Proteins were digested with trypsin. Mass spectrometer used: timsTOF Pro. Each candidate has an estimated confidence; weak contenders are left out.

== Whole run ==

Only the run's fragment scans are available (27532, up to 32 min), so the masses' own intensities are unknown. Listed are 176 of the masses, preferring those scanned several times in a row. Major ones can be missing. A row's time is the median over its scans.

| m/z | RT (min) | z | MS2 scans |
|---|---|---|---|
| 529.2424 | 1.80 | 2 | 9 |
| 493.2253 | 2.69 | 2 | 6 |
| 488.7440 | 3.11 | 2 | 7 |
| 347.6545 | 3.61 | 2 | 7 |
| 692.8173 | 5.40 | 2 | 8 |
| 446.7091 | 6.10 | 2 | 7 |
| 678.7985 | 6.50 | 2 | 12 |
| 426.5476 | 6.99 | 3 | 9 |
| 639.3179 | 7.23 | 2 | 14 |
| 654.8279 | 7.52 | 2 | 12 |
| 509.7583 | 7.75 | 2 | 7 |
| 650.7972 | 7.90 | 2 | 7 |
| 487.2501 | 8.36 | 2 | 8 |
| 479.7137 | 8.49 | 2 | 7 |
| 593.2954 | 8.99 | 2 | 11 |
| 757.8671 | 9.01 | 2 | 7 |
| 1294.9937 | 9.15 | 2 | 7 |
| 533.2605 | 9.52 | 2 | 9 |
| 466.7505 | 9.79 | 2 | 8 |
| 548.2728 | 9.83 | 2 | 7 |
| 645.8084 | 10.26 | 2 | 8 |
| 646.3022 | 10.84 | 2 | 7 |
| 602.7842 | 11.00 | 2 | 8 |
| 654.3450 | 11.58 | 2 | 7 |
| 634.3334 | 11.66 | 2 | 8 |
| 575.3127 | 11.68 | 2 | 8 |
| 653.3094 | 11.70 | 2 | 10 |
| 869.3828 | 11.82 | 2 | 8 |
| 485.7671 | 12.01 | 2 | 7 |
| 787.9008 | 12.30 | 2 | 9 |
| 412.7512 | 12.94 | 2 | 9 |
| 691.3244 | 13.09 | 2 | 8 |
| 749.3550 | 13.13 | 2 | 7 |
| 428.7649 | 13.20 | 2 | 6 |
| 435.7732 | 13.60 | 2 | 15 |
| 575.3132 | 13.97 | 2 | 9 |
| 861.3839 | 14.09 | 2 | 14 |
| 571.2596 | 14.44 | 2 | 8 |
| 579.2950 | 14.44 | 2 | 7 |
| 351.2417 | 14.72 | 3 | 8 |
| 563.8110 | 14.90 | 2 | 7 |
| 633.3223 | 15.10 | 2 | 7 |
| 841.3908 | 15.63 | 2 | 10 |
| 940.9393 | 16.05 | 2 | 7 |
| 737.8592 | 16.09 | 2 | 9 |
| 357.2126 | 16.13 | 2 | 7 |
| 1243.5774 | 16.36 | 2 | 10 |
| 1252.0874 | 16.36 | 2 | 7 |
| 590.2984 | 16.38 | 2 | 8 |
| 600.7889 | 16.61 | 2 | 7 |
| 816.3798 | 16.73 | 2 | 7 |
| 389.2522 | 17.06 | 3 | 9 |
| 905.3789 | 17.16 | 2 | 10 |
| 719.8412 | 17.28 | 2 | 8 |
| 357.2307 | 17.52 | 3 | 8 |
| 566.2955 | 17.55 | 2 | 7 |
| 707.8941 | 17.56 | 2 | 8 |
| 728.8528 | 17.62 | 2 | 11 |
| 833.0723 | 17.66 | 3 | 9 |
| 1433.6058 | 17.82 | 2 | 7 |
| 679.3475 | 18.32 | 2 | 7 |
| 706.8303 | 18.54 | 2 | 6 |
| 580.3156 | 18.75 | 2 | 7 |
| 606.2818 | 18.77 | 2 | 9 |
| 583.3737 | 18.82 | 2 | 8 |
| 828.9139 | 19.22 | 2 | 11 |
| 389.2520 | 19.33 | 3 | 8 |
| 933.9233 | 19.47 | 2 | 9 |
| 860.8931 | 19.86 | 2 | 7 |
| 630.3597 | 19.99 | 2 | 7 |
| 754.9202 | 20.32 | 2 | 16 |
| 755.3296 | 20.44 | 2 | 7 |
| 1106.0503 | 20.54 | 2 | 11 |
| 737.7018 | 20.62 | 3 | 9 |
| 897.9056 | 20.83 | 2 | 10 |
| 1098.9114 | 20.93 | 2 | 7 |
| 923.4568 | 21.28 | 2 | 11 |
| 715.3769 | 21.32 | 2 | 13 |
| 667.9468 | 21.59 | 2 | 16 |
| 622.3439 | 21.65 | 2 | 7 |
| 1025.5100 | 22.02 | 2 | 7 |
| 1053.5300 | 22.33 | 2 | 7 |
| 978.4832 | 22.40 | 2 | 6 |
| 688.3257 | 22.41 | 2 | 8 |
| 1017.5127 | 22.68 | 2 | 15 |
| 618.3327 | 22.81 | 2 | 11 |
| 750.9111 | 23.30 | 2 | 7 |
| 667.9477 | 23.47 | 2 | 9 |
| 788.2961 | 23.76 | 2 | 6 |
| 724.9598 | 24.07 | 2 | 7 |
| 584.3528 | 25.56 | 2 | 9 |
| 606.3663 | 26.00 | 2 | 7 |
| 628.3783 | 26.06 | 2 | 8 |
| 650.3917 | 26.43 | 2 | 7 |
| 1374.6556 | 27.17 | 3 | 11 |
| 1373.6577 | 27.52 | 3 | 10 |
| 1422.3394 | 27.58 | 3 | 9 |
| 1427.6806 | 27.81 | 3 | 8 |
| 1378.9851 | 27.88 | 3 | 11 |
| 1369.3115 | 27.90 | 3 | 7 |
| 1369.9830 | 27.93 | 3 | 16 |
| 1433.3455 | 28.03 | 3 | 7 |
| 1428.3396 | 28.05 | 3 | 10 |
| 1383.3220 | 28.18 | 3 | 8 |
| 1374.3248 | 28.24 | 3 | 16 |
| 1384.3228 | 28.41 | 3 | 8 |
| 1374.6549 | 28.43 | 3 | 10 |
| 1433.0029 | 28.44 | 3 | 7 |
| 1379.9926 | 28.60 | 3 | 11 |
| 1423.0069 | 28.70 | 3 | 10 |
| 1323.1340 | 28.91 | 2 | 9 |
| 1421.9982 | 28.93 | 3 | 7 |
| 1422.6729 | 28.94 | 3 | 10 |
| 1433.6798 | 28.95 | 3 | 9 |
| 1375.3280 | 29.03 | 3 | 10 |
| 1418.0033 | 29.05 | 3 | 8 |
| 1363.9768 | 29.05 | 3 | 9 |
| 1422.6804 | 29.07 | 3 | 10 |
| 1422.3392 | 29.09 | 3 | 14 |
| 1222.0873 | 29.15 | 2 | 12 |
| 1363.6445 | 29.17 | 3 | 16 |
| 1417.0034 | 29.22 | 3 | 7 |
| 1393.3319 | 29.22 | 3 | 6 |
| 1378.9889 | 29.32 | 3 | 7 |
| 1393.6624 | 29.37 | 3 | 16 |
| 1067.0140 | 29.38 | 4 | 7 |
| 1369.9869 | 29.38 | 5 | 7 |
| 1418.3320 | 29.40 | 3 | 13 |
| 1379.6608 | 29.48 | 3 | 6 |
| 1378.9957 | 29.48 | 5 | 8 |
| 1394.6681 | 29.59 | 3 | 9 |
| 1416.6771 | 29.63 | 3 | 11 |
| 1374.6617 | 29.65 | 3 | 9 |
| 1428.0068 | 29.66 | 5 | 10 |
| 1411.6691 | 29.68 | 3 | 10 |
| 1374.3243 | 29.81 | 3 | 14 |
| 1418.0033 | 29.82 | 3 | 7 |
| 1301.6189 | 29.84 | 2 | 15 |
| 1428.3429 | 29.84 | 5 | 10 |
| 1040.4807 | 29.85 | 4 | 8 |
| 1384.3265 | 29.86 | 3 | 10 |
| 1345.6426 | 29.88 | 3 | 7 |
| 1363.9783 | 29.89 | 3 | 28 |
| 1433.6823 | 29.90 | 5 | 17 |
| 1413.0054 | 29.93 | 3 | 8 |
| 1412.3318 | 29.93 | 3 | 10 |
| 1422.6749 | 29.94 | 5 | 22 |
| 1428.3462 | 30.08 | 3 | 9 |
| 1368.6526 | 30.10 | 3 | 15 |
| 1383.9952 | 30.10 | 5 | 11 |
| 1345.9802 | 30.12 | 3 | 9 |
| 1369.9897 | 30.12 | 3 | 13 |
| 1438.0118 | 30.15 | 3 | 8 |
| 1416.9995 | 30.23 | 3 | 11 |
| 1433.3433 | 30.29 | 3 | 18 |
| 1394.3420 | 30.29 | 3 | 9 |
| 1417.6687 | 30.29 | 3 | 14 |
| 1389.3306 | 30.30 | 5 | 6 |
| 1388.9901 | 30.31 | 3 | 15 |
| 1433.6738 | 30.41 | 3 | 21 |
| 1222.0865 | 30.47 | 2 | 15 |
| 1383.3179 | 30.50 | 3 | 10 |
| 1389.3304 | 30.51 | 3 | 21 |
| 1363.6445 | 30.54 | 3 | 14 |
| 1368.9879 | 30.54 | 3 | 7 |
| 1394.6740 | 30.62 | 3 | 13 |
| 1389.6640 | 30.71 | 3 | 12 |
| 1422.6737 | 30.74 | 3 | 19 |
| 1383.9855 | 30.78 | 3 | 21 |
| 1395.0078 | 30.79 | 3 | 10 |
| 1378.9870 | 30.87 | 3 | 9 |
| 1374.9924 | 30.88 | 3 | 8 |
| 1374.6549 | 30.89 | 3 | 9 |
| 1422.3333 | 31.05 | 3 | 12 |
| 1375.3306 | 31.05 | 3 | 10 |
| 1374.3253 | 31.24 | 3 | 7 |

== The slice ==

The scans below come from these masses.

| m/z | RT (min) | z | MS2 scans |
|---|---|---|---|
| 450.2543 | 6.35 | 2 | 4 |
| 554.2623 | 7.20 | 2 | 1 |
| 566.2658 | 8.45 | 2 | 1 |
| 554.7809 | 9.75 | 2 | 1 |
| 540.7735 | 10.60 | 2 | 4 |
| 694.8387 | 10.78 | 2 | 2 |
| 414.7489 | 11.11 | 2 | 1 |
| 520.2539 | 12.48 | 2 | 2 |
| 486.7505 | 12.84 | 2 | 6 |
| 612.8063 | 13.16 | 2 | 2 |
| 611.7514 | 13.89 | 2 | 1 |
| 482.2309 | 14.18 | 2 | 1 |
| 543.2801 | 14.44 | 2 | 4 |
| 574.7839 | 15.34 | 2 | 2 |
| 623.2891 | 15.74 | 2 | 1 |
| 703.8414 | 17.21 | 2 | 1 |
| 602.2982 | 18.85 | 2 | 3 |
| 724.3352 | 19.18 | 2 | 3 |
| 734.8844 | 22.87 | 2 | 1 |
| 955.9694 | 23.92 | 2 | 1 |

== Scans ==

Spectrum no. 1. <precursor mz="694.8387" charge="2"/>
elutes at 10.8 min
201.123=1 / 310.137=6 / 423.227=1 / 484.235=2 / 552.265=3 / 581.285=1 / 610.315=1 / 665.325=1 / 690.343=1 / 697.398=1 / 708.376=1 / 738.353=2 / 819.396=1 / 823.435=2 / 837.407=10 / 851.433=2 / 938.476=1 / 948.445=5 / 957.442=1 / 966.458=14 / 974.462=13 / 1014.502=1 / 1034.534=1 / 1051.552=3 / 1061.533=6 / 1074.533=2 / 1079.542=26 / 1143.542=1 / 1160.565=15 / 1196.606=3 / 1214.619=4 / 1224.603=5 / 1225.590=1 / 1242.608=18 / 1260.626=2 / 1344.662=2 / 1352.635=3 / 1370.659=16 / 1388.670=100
Putative peptide: EVSVHREEIYQ, probability 99%
Assigned peaks: 1388.670 parent+ | 1079.542 b9+ | 1242.608 b10+ | 1160.565 y9+ | 966.458 b8+ | 974.462 y7+ | 837.407 b7+ | 1061.533 b9-H2O+ | 310.137 y2+ | 948.445 b8-H2O+ | 1224.603 b10-H2O+ | 1051.552 a9+ | 552.265 y4+ | 201.123 a2+ | 423.227 y3+ | 1143.542 y9-NH3+ | 957.442 y7-NH3+ | 819.396 b7-H2O+ | 708.376 b6+ | 1225.590 b10-NH3+

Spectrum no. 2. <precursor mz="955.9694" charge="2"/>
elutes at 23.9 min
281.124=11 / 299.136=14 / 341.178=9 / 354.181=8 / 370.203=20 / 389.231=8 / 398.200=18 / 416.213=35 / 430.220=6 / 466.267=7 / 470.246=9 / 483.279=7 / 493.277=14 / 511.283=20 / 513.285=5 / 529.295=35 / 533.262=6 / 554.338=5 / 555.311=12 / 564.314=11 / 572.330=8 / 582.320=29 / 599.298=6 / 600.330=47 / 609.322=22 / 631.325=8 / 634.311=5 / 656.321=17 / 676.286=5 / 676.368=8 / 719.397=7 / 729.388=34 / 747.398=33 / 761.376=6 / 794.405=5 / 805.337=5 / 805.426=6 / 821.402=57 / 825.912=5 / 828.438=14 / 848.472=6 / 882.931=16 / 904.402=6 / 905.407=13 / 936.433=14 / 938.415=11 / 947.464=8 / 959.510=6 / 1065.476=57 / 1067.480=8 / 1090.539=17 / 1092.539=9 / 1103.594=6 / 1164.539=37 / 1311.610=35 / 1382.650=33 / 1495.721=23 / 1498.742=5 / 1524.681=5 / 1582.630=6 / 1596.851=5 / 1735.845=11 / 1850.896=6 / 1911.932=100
Putative peptide: GGTTVIAFVEDPDGYKIE, probability 99%
Assigned peaks: 821.402 y7+ | 1065.476 y9+ | 600.330 b7+ | 1164.539 y10+ | 529.295 b6+ | 416.213 b5+ | 1311.610 y11+ | 729.388 b8-H2O+ | 747.398 b8+ | 1382.650 y12+ | 582.320 b7-H2O+ | 1495.721 y13+ | 609.322 y5+ | 511.283 b6-H2O+ | 398.200 b5-H2O+ | 656.321 y11++ | 1090.539 b11+ | 936.433 y8+ | 299.136 b4-H2O+ | 947.464 parent-NH3++ | 825.912 b16++

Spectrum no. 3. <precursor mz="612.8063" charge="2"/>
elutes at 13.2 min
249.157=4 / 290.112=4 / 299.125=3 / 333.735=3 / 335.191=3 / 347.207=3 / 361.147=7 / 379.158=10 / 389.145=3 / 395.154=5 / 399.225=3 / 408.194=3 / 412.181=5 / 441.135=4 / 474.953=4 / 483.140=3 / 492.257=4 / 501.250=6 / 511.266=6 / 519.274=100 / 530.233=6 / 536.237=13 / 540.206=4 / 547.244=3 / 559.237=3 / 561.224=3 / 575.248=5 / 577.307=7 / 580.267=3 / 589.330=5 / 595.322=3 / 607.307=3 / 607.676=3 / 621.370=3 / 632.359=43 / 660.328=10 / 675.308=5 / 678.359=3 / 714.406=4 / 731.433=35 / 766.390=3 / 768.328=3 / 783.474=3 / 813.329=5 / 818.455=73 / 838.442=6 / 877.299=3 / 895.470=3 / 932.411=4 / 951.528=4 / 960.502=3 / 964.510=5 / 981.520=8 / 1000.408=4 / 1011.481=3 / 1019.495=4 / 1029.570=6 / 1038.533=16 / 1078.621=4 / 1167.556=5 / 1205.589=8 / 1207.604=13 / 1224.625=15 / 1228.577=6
Putative peptide: GEGYSVIPSSTK, probability 99%
Assigned peaks: 519.274 y5+ | 818.455 y8+ | 632.359 y6+ | 731.433 y7+ | 1038.533 y10+ | 981.520 y9+ | 511.266 y10-NH3++ | 575.248 b6-H2O+ | 714.406 y7-NH3+ | 335.191 y3+ | 389.145 b4-H2O+

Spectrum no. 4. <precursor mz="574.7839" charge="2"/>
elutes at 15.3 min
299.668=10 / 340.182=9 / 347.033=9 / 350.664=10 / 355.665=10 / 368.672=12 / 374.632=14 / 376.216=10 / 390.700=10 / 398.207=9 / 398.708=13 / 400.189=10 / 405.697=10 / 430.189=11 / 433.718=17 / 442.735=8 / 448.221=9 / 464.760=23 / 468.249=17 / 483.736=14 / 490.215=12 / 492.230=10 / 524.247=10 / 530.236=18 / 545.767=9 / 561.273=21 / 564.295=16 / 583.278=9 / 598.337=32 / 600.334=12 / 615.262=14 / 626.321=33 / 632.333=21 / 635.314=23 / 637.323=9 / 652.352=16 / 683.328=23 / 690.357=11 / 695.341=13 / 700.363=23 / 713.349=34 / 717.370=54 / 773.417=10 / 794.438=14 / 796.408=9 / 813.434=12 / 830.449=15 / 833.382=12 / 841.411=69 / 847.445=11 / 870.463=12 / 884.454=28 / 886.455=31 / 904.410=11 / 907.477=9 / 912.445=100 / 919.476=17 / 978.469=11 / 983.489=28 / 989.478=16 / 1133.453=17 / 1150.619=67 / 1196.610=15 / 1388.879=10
Putative peptide: SGRDPISQAAF, probability 98%
Assigned peaks: 912.445 b9+ | 841.411 b8+ | 713.349 b7+ | 626.321 b6+ | 884.454 a9+ | 983.489 b10+ | 483.736 b10-NH3++ | 695.341 b7-H2O+

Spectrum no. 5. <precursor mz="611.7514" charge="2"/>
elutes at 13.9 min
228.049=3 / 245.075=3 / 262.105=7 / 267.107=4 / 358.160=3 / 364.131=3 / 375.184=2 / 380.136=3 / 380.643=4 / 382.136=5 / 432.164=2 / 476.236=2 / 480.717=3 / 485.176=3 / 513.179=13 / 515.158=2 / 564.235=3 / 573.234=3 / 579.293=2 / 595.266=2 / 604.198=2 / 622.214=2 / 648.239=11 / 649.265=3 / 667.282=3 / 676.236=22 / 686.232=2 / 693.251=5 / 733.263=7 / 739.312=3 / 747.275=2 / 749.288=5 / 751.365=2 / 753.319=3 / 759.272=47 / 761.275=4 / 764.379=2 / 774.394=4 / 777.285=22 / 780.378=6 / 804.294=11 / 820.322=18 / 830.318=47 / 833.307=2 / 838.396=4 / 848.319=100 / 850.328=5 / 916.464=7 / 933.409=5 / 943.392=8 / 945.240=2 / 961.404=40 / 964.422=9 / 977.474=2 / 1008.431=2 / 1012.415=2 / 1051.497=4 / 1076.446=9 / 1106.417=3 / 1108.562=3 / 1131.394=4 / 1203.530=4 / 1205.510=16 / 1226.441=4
Putative peptide: HEDMYTAINE, probability 99%
Assigned peaks: 848.319 b7+ | 830.318 b7-H2O+ | 759.272 b6-H2O+ | 961.404 b8+ | 676.236 b5+ | 777.285 b6+ | 820.322 a7+ | 513.179 b4+ | 648.239 a5+ | 943.392 b8-H2O+ | 262.105 y2+ | 933.409 a8+ | 382.136 b3+ | 749.288 a6+ | 267.107 b2+ | 485.176 a4+ | 380.136 b6-H2O++ | 245.075 y2-NH3+ | 358.160 y3-NH3+ | 375.184 y3+

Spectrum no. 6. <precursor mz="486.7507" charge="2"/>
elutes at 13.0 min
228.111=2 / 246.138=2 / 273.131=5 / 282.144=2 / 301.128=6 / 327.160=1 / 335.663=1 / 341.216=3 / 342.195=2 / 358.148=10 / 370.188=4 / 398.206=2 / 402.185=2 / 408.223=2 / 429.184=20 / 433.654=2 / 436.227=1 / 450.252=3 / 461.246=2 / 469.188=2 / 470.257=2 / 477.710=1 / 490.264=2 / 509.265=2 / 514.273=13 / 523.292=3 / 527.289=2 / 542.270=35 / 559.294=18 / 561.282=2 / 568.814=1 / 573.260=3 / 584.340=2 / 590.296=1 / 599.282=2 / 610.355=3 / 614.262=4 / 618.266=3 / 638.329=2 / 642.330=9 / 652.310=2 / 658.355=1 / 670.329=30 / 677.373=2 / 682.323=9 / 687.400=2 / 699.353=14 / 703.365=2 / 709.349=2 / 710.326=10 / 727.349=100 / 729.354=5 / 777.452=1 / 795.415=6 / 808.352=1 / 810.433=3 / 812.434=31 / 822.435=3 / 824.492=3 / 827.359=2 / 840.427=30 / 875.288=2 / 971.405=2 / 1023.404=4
Putative peptide: HYGALQGLN, probability 90%
Assigned peaks: 727.349 b7+ | 542.270 b5+ | 812.434 a8+ | 840.427 b8+ | 670.329 b6+ | 429.184 b4+ | 699.353 a7+ | 514.273 a5+ | 358.148 b3+ | 710.326 b7-NH3+ | 642.330 a6+ | 301.128 b2+ | 273.131 a2+ | 822.435 b8-H2O+ | 709.349 b7-H2O+ | 652.310 b6-H2O+ | 527.289 y5-NH3+ | 335.663 b6++ | 327.160 b6-NH3++

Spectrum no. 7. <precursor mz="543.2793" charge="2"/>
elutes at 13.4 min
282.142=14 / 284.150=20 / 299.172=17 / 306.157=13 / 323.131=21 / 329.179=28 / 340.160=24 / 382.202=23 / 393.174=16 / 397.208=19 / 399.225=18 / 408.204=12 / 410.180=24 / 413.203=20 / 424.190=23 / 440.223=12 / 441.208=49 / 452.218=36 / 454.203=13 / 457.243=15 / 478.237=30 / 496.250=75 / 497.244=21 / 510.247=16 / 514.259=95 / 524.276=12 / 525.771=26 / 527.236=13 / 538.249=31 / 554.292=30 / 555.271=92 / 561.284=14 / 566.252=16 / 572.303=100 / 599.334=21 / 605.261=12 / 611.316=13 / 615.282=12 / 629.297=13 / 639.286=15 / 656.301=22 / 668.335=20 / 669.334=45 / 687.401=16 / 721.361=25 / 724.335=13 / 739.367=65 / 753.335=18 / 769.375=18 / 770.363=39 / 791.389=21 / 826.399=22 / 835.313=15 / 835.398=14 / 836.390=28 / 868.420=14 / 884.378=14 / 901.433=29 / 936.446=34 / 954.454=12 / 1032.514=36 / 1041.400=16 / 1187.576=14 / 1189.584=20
Putative peptide: QAVTNPQNTL, probability 99%
Assigned peaks: 572.303 y5+ | 514.259 b5+ | 555.271 y5-NH3+ | 496.250 b5-H2O+ | 739.367 b7+ | 441.208 TNPQ internal | 770.363 y7-NH3+ | 936.446 b9-H2O+ | 554.292 y5-H2O+ | 329.179 y3-H2O+ | 836.390 b8-NH3+ | 721.361 b7-H2O+ | 340.160 NPQ internal | 382.202 b4-H2O+ | 497.244 b5-NH3+ | 668.335 y6-H2O+ | 769.375 y7-H2O+ | 299.172 b3+ | 457.243 y4-H2O+ | 282.142 b3-NH3+ | 835.398 b8-H2O+ | 611.316 b6+ | 454.203 NPQN internal | 954.454 b9+

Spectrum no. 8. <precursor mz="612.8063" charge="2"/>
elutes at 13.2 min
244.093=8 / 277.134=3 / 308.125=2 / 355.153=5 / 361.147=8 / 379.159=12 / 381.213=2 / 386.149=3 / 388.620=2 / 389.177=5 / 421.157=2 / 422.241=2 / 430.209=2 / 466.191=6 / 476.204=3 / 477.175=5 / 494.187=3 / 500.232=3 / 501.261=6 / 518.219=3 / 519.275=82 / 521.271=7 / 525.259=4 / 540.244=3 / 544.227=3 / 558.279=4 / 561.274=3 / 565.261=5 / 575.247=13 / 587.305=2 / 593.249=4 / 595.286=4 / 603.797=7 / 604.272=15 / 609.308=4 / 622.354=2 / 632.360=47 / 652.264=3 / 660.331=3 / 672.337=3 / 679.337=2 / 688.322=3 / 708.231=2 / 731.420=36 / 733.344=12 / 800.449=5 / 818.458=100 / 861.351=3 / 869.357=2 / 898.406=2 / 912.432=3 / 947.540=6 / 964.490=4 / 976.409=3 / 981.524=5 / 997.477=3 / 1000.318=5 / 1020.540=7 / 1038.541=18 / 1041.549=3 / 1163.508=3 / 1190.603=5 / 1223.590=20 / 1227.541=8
The same precursor as scan 3 and at about the same time. Recurring here: that scan's y5+, y6+, y7+, y8+, y9+ and y10+.
Putative peptide: GEGYSVIPSSTK, probability 99%
Assigned peaks: 818.458 y8+ | 519.275 y5+ | 632.360 y6+ | 731.420 y7+ | 1038.541 y10+ | 575.247 b6-H2O+ | 244.093 b3+ | 603.797 parent-H2O++ | 1020.540 y10-H2O+ | 501.261 y5-H2O+ | 466.191 a5+ | 800.449 y8-H2O+ | 565.261 a6+ | 981.524 y9+ | 964.490 y9-NH3+ | 593.249 b6+ | 494.187 b5+ | 688.322 b7-H2O+ | 308.125 GYS internal

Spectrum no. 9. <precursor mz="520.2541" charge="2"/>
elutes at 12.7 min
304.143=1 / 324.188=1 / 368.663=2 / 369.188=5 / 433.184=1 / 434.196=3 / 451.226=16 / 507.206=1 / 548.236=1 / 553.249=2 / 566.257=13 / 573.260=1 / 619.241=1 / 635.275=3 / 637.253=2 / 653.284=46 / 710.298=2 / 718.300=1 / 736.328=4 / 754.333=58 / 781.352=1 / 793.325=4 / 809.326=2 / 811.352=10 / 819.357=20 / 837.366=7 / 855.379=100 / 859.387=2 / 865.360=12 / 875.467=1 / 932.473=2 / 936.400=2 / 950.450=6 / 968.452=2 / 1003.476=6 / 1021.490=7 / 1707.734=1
Putative peptide: ALTTSDFER, probability 99%
Assigned peaks: 855.379 y7+ | 754.333 y6+ | 653.284 y5+ | 451.226 y3+ | 566.257 y4+ | 837.366 y7-H2O+ | 950.450 y8-H2O+ | 736.328 y6-H2O+ | 434.196 y3-NH3+ | 635.275 y5-H2O+ | 968.452 y8+ | 368.663 y6-H2O++ | 548.236 y4-H2O+

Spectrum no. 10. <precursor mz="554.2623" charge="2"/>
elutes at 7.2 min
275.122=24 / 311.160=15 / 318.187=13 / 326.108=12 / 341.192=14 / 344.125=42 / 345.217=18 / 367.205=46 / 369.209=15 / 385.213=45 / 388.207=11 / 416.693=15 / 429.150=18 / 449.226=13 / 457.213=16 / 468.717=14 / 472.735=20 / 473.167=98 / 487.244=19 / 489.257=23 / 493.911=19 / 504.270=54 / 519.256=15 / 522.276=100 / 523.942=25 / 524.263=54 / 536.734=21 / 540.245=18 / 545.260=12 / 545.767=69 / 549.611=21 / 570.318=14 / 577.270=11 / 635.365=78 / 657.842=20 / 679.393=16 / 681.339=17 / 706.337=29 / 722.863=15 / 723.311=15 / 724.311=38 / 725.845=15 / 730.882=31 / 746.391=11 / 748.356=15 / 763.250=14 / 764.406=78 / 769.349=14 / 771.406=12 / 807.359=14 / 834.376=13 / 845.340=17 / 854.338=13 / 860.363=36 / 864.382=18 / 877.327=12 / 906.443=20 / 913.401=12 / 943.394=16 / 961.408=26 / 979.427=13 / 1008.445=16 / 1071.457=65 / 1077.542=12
Putative peptide: [Gln->pyro-Glu]-QTMEIHHTK, probability 99%
Assigned peaks: 522.276 y4+ | 473.167 b4+ | 635.365 y5+ | 764.406 y6+ | 504.270 y4-H2O+ | 367.205 y3-H2O+ | 385.213 y3+ | 344.125 b3+ | 860.363 b7+ | 961.408 b8+ | 275.122 HH internal | 489.257 IHHT internal | 943.394 b8-H2O+ | 723.311 b6+ | 318.187 y5++ | 545.260 parent-H2O++ | 746.391 y6-H2O+ | 388.207 IHH internal

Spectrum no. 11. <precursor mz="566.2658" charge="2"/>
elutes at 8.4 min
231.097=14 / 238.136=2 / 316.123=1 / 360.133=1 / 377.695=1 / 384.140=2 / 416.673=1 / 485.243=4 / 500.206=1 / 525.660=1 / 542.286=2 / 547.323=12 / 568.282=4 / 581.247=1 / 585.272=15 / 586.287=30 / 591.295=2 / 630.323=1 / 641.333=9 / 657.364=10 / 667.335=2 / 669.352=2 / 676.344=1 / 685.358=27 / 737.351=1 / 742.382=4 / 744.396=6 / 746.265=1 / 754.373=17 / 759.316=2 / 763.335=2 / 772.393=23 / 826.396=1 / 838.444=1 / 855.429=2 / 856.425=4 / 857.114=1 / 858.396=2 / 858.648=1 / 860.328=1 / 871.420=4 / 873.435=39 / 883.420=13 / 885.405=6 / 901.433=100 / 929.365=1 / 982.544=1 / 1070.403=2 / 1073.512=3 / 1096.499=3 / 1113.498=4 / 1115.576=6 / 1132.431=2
Putative peptide: RDVNTVSEPD, probability 99%
Assigned peaks: 901.433 b8+ | 873.435 a8+ | 586.287 b5+ | 685.358 b6+ | 772.393 b7+ | 754.373 b7-H2O+ | 231.097 y2+ | 883.420 b8-H2O+ | 657.364 a6+ | 744.396 a7+ | 485.243 b4+ | 568.282 b5-H2O+ | 667.335 b6-H2O+ | 360.133 y3+ | 377.695 b7-H2O++

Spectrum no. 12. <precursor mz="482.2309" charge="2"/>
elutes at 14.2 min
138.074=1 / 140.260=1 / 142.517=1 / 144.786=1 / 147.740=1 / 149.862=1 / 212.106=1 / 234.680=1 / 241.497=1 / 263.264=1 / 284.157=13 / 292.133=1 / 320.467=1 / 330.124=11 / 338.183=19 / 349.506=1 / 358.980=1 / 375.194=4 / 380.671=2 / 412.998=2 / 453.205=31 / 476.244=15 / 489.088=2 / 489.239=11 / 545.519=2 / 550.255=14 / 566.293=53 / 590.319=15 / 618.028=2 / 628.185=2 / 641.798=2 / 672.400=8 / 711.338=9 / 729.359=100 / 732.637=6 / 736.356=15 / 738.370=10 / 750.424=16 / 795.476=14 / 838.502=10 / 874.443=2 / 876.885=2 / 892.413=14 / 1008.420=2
Putative peptide: AYYIDYR, probability 99%
Assigned peaks: 729.359 y5+ | 566.293 y4+ | 453.205 y3+ | 338.183 y2+ | 892.413 y6+ | 711.338 y5-H2O+

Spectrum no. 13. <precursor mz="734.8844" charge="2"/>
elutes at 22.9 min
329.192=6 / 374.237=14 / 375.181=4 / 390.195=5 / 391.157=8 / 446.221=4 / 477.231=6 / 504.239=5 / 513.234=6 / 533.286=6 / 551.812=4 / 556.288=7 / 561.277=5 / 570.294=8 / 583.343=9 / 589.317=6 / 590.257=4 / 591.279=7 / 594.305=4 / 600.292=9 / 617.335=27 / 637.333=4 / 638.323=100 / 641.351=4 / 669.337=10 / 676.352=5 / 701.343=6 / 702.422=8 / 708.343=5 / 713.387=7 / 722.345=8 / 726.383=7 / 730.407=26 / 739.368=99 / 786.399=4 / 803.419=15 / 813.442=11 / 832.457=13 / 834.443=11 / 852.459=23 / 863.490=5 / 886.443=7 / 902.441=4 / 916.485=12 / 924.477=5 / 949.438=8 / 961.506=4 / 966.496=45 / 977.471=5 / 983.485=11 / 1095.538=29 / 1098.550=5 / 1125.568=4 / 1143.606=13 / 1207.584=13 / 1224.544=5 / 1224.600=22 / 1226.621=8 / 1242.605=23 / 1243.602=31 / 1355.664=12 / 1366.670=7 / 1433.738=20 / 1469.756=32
Putative peptide: ILFENLTPLHANS, probability 99%
Assigned peaks: 638.323 y6+ | 739.368 y7+ | 966.496 y9+ | 1243.602 y11+ isotope | 1095.538 y10+ | 617.335 b5+ | 730.407 b6+ | 852.459 y8+ | 1242.605 y11+ | 1224.600 y11-H2O+ | 374.237 b3+ | 834.443 y8-H2O+ | 813.442 b7-H2O+ | 669.337 y12-H2O++ | 600.292 b5-NH3+ | 722.345 y7-NH3+ | 391.157 FEN internal | 713.387 b6-NH3+ | 726.383 parent-NH3++ | 504.239 LFEN internal

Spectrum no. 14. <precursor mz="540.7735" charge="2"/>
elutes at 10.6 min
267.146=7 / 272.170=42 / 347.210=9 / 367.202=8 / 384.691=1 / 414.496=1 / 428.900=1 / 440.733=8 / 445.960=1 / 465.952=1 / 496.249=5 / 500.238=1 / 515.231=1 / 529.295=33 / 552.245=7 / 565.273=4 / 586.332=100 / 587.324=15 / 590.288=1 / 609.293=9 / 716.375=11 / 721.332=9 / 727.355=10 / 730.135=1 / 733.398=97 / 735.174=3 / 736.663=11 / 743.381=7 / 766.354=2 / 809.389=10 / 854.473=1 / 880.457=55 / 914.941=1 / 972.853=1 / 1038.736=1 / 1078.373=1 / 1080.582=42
Putative peptide: AEFFGKEPR, probability 98%
Assigned peaks: 586.332 y5+ | 733.398 y6+ | 880.457 y7+ | 272.170 y2+ | 716.375 y6-NH3+ | 809.389 b7+ | 440.733 y7++ | 367.202 y6++ | 552.245 b5+ | 496.249 y8-H2O++

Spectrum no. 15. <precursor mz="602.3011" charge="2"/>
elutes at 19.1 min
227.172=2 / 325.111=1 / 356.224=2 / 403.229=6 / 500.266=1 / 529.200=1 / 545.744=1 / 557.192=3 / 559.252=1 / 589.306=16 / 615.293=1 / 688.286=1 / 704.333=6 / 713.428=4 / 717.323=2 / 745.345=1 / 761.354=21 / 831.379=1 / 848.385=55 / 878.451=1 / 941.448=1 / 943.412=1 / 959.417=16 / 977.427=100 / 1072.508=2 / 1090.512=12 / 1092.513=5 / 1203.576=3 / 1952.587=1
Putative peptide: LIESGDWLDR, probability 99%
Assigned peaks: 977.427 y8+ | 848.385 y7+ | 761.354 y6+ | 589.306 y4+ | 959.417 y8-H2O+ | 1090.512 y9+ | 403.229 y3+ | 704.333 y5+ | 1072.508 y9-H2O+ | 227.172 b2+ | 615.293 b6+ | 500.266 b5+

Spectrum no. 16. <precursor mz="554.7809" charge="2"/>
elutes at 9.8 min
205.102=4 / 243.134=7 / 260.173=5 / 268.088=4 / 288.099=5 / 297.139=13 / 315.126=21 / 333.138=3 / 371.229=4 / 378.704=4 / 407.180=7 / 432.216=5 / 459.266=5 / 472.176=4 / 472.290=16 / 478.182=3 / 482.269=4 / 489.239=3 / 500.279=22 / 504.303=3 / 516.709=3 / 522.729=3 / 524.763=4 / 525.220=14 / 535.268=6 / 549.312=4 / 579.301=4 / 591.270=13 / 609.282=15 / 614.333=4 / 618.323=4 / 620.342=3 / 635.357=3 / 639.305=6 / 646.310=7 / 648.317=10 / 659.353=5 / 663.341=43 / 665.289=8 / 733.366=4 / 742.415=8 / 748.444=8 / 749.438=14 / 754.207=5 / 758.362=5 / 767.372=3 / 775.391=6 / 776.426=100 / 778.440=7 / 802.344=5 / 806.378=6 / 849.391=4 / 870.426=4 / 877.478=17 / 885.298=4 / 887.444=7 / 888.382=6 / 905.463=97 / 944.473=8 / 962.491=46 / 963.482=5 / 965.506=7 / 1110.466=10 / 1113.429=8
Putative peptide: KGSQVYIEGQ, probability 98%
Assigned peaks: 776.426 b7+ | 905.463 b8+ | 962.491 b9+ | 663.341 b6+ | 500.279 b5+ | 315.126 y3-H2O+ | 609.282 y5+ | 591.270 y5-H2O+ | 944.473 b9-H2O+ | 646.310 b6-NH3+ | 887.444 b8-H2O+ | 243.134 IE internal | 482.269 b5-H2O+ | 333.138 y3+

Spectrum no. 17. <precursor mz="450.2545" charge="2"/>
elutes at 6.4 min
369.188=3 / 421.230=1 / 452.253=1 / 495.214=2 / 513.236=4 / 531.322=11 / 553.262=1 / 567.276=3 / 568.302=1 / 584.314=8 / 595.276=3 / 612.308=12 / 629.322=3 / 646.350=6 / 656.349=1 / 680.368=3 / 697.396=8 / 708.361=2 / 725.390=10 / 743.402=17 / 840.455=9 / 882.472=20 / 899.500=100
Putative peptide: RPDGSVIR, probability 99%
Assigned peaks: 899.500 parent+ | 743.402 y7+ | 612.308 b6+ | 531.322 y5+ | 725.390 b7+ | 697.396 a7+ | 584.314 a6+ | 646.350 y6+ | 513.236 b5+ | 369.188 b3+ | 595.276 b6-NH3+ | 629.322 y6-NH3+ | 708.361 b7-NH3+

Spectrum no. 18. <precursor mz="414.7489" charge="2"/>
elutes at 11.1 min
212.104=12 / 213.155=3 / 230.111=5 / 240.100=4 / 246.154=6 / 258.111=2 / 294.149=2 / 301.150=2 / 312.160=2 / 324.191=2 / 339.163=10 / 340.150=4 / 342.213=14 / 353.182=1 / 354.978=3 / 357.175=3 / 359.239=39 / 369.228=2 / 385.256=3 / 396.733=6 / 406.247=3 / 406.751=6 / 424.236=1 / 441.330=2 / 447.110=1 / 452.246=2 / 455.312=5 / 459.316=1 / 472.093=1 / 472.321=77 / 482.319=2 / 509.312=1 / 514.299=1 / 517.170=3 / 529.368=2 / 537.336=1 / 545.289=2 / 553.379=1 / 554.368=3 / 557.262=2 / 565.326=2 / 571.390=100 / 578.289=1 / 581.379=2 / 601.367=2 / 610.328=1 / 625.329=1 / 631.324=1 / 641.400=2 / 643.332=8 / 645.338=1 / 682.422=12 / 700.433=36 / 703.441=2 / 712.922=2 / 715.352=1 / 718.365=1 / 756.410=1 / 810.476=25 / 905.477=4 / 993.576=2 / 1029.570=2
Putative peptide: QEVILAR, probability 99%
Assigned peaks: 571.390 y5+ | 472.321 y4+ | 359.239 y3+ | 700.433 y6+ | 342.213 y3-NH3+ | 682.422 y6-H2O+ | 339.163 b3-H2O+ | 246.154 y2+ | 230.111 a2+ | 240.100 b2-H2O+ | 340.150 b3-NH3+ | 554.368 y5-NH3+ | 357.175 b3+ | 452.246 b4-H2O+ | 565.326 b5-H2O+

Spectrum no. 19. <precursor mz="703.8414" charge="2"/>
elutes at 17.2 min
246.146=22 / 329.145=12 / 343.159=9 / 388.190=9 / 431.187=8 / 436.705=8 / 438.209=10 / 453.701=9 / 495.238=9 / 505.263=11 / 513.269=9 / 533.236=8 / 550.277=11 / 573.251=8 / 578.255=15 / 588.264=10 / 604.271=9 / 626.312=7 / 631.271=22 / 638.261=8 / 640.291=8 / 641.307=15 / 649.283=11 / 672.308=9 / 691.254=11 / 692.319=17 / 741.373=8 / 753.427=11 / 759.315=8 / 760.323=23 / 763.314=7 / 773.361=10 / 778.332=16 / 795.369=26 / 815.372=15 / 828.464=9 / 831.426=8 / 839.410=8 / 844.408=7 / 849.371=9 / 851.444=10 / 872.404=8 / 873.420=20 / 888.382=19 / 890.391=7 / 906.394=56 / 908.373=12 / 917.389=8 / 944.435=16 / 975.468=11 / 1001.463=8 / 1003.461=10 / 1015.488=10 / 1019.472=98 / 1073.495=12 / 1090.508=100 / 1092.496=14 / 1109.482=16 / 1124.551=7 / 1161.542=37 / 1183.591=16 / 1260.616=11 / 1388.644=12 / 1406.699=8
Putative peptide: FASGSQAEQLAAVQ, probability 99%
Assigned peaks: 1090.508 b11+ | 1019.472 b10+ | 906.394 b9+ | 1161.542 b12+ | 760.323 b8-H2O+ | 631.271 b7-H2O+ | 246.146 y2+ | 888.382 b9-H2O+ | 778.332 b8+ | 578.255 b6+ | 329.145 QAE internal | 1073.495 b11-NH3+ | 649.283 b7+ | 1260.616 b13+ | 741.373 y7-NH3+ | 1001.463 b10-H2O+

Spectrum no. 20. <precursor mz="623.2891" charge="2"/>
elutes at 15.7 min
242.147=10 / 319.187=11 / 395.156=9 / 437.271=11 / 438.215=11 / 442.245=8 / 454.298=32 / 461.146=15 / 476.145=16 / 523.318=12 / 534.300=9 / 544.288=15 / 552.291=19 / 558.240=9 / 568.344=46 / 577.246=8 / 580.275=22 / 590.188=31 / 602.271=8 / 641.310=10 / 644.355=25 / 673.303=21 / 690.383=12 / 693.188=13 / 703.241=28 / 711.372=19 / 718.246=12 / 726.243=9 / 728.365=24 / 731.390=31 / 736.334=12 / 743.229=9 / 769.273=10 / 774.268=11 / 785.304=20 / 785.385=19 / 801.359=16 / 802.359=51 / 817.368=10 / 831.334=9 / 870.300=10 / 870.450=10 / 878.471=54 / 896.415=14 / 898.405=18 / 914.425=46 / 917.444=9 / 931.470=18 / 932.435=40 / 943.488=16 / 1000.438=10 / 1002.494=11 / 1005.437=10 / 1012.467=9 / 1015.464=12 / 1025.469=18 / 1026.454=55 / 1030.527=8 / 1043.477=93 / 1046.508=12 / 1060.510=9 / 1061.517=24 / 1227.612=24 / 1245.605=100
Putative peptide: QIVLNC[Carbamidomethyl]GEEPS, probability 99%
Assigned peaks: 1043.477 b9+ | 1026.454 b9-NH3+ | 914.425 b8+ | 568.344 b5+ | 454.298 b4+ | 728.365 b6+ | 785.385 b7+ | 1025.469 b9-H2O+ | 896.415 b8-H2O+ | 437.271 b4-NH3+ | 774.268 y7-H2O+ | 242.147 b2+

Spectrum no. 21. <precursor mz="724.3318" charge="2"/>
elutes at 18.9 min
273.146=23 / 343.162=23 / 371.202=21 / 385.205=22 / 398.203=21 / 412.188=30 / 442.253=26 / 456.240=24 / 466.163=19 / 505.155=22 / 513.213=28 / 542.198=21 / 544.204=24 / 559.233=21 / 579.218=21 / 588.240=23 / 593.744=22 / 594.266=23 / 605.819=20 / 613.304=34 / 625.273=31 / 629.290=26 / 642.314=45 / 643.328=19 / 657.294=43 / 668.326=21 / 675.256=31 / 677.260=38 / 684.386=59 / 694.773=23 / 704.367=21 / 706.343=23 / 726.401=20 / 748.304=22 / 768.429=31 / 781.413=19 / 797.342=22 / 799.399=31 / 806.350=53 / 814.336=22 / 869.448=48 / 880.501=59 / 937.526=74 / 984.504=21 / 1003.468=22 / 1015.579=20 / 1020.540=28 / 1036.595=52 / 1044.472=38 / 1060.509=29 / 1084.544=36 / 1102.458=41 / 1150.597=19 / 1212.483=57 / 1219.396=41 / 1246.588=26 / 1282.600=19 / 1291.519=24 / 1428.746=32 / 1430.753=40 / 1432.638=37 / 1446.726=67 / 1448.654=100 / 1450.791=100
Putative peptide: IAEAAWQVNESTE, probability 60%
Assigned peaks: 806.350 y7+ | 869.448 b8+ | 642.314 b6+ | 456.240 b5+ | 385.205 b4+ | 579.218 y5+ | 1282.600 b12-H2O+

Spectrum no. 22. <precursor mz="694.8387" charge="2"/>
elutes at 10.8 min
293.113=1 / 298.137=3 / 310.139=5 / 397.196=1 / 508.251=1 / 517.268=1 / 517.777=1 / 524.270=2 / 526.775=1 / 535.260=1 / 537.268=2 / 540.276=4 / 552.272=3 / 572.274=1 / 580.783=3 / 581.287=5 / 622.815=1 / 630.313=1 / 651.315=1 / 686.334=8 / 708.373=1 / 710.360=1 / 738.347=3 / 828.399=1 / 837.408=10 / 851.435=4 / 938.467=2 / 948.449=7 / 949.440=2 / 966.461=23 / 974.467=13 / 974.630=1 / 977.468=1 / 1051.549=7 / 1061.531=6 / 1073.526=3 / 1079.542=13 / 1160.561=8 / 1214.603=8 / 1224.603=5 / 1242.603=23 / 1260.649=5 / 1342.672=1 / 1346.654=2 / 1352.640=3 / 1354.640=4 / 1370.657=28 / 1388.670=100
Same precursor as scan 1 and at about the same time. Shared peaks include that scan's b6+, b7+, b8+, b9+, b10+, y2+, y7+ and y9+.
Putative peptide: EVSVHREEIYQ, probability 99%
Assigned peaks: 1388.670 parent+ | 1242.603 b10+ | 966.461 b8+ | 974.467 y7+ | 1079.542 b9+ | 837.408 b7+ | 686.334 parent-NH3++ | 1214.603 a10+ | 1160.561 y9+ | 1051.549 a9+ | 948.449 b8-H2O+ | 1061.531 b9-H2O+ | 310.139 y2+ | 1224.603 b10-H2O+ | 540.276 b9++ | 580.783 y9++ | 1073.526 y8+ | 552.272 b5+ | 298.137 b3-H2O+ | 938.467 a8+ | 949.440 b8-NH3+ | 537.268 y8++ | 572.274 y9-NH3++ | 293.113 y2-NH3+ | 708.373 b6+ | 630.313 y10++

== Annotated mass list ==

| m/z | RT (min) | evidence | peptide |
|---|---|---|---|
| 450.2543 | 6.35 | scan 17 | RPDGSVIR |
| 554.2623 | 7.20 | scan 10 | [Gln->pyro-Glu]-QTMEIHHTK |
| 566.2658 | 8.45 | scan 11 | RDVNTVSEPD |
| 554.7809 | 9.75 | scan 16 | KGSQVYIEGQ |
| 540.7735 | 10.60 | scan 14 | AEFFGKEPR |
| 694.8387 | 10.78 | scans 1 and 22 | EVSVHREEIYQ |
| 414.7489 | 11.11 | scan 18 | QEVILAR |
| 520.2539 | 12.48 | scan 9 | ALTTSDFER |
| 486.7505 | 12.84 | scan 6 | HYGALQGLN |
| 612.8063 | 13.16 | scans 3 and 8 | GEGYSVIPSSTK |
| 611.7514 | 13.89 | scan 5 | HEDMYTAINE |
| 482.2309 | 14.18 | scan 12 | AYYIDYR |
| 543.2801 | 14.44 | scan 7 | QAVTNPQNTL |
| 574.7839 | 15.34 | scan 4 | SGRDPISQAAF |
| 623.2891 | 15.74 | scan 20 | QIVLNC[Carbamidomethyl]GEEPS |
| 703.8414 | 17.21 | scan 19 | FASGSQAEQLAAVQ |
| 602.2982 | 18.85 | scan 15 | LIESGDWLDR |
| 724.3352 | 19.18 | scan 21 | IAEAAWQVNESTE (uncertain) |
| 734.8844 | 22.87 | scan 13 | ILFENLTPLHANS |
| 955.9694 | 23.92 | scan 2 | GGTTVIAFVEDPDGYKIE |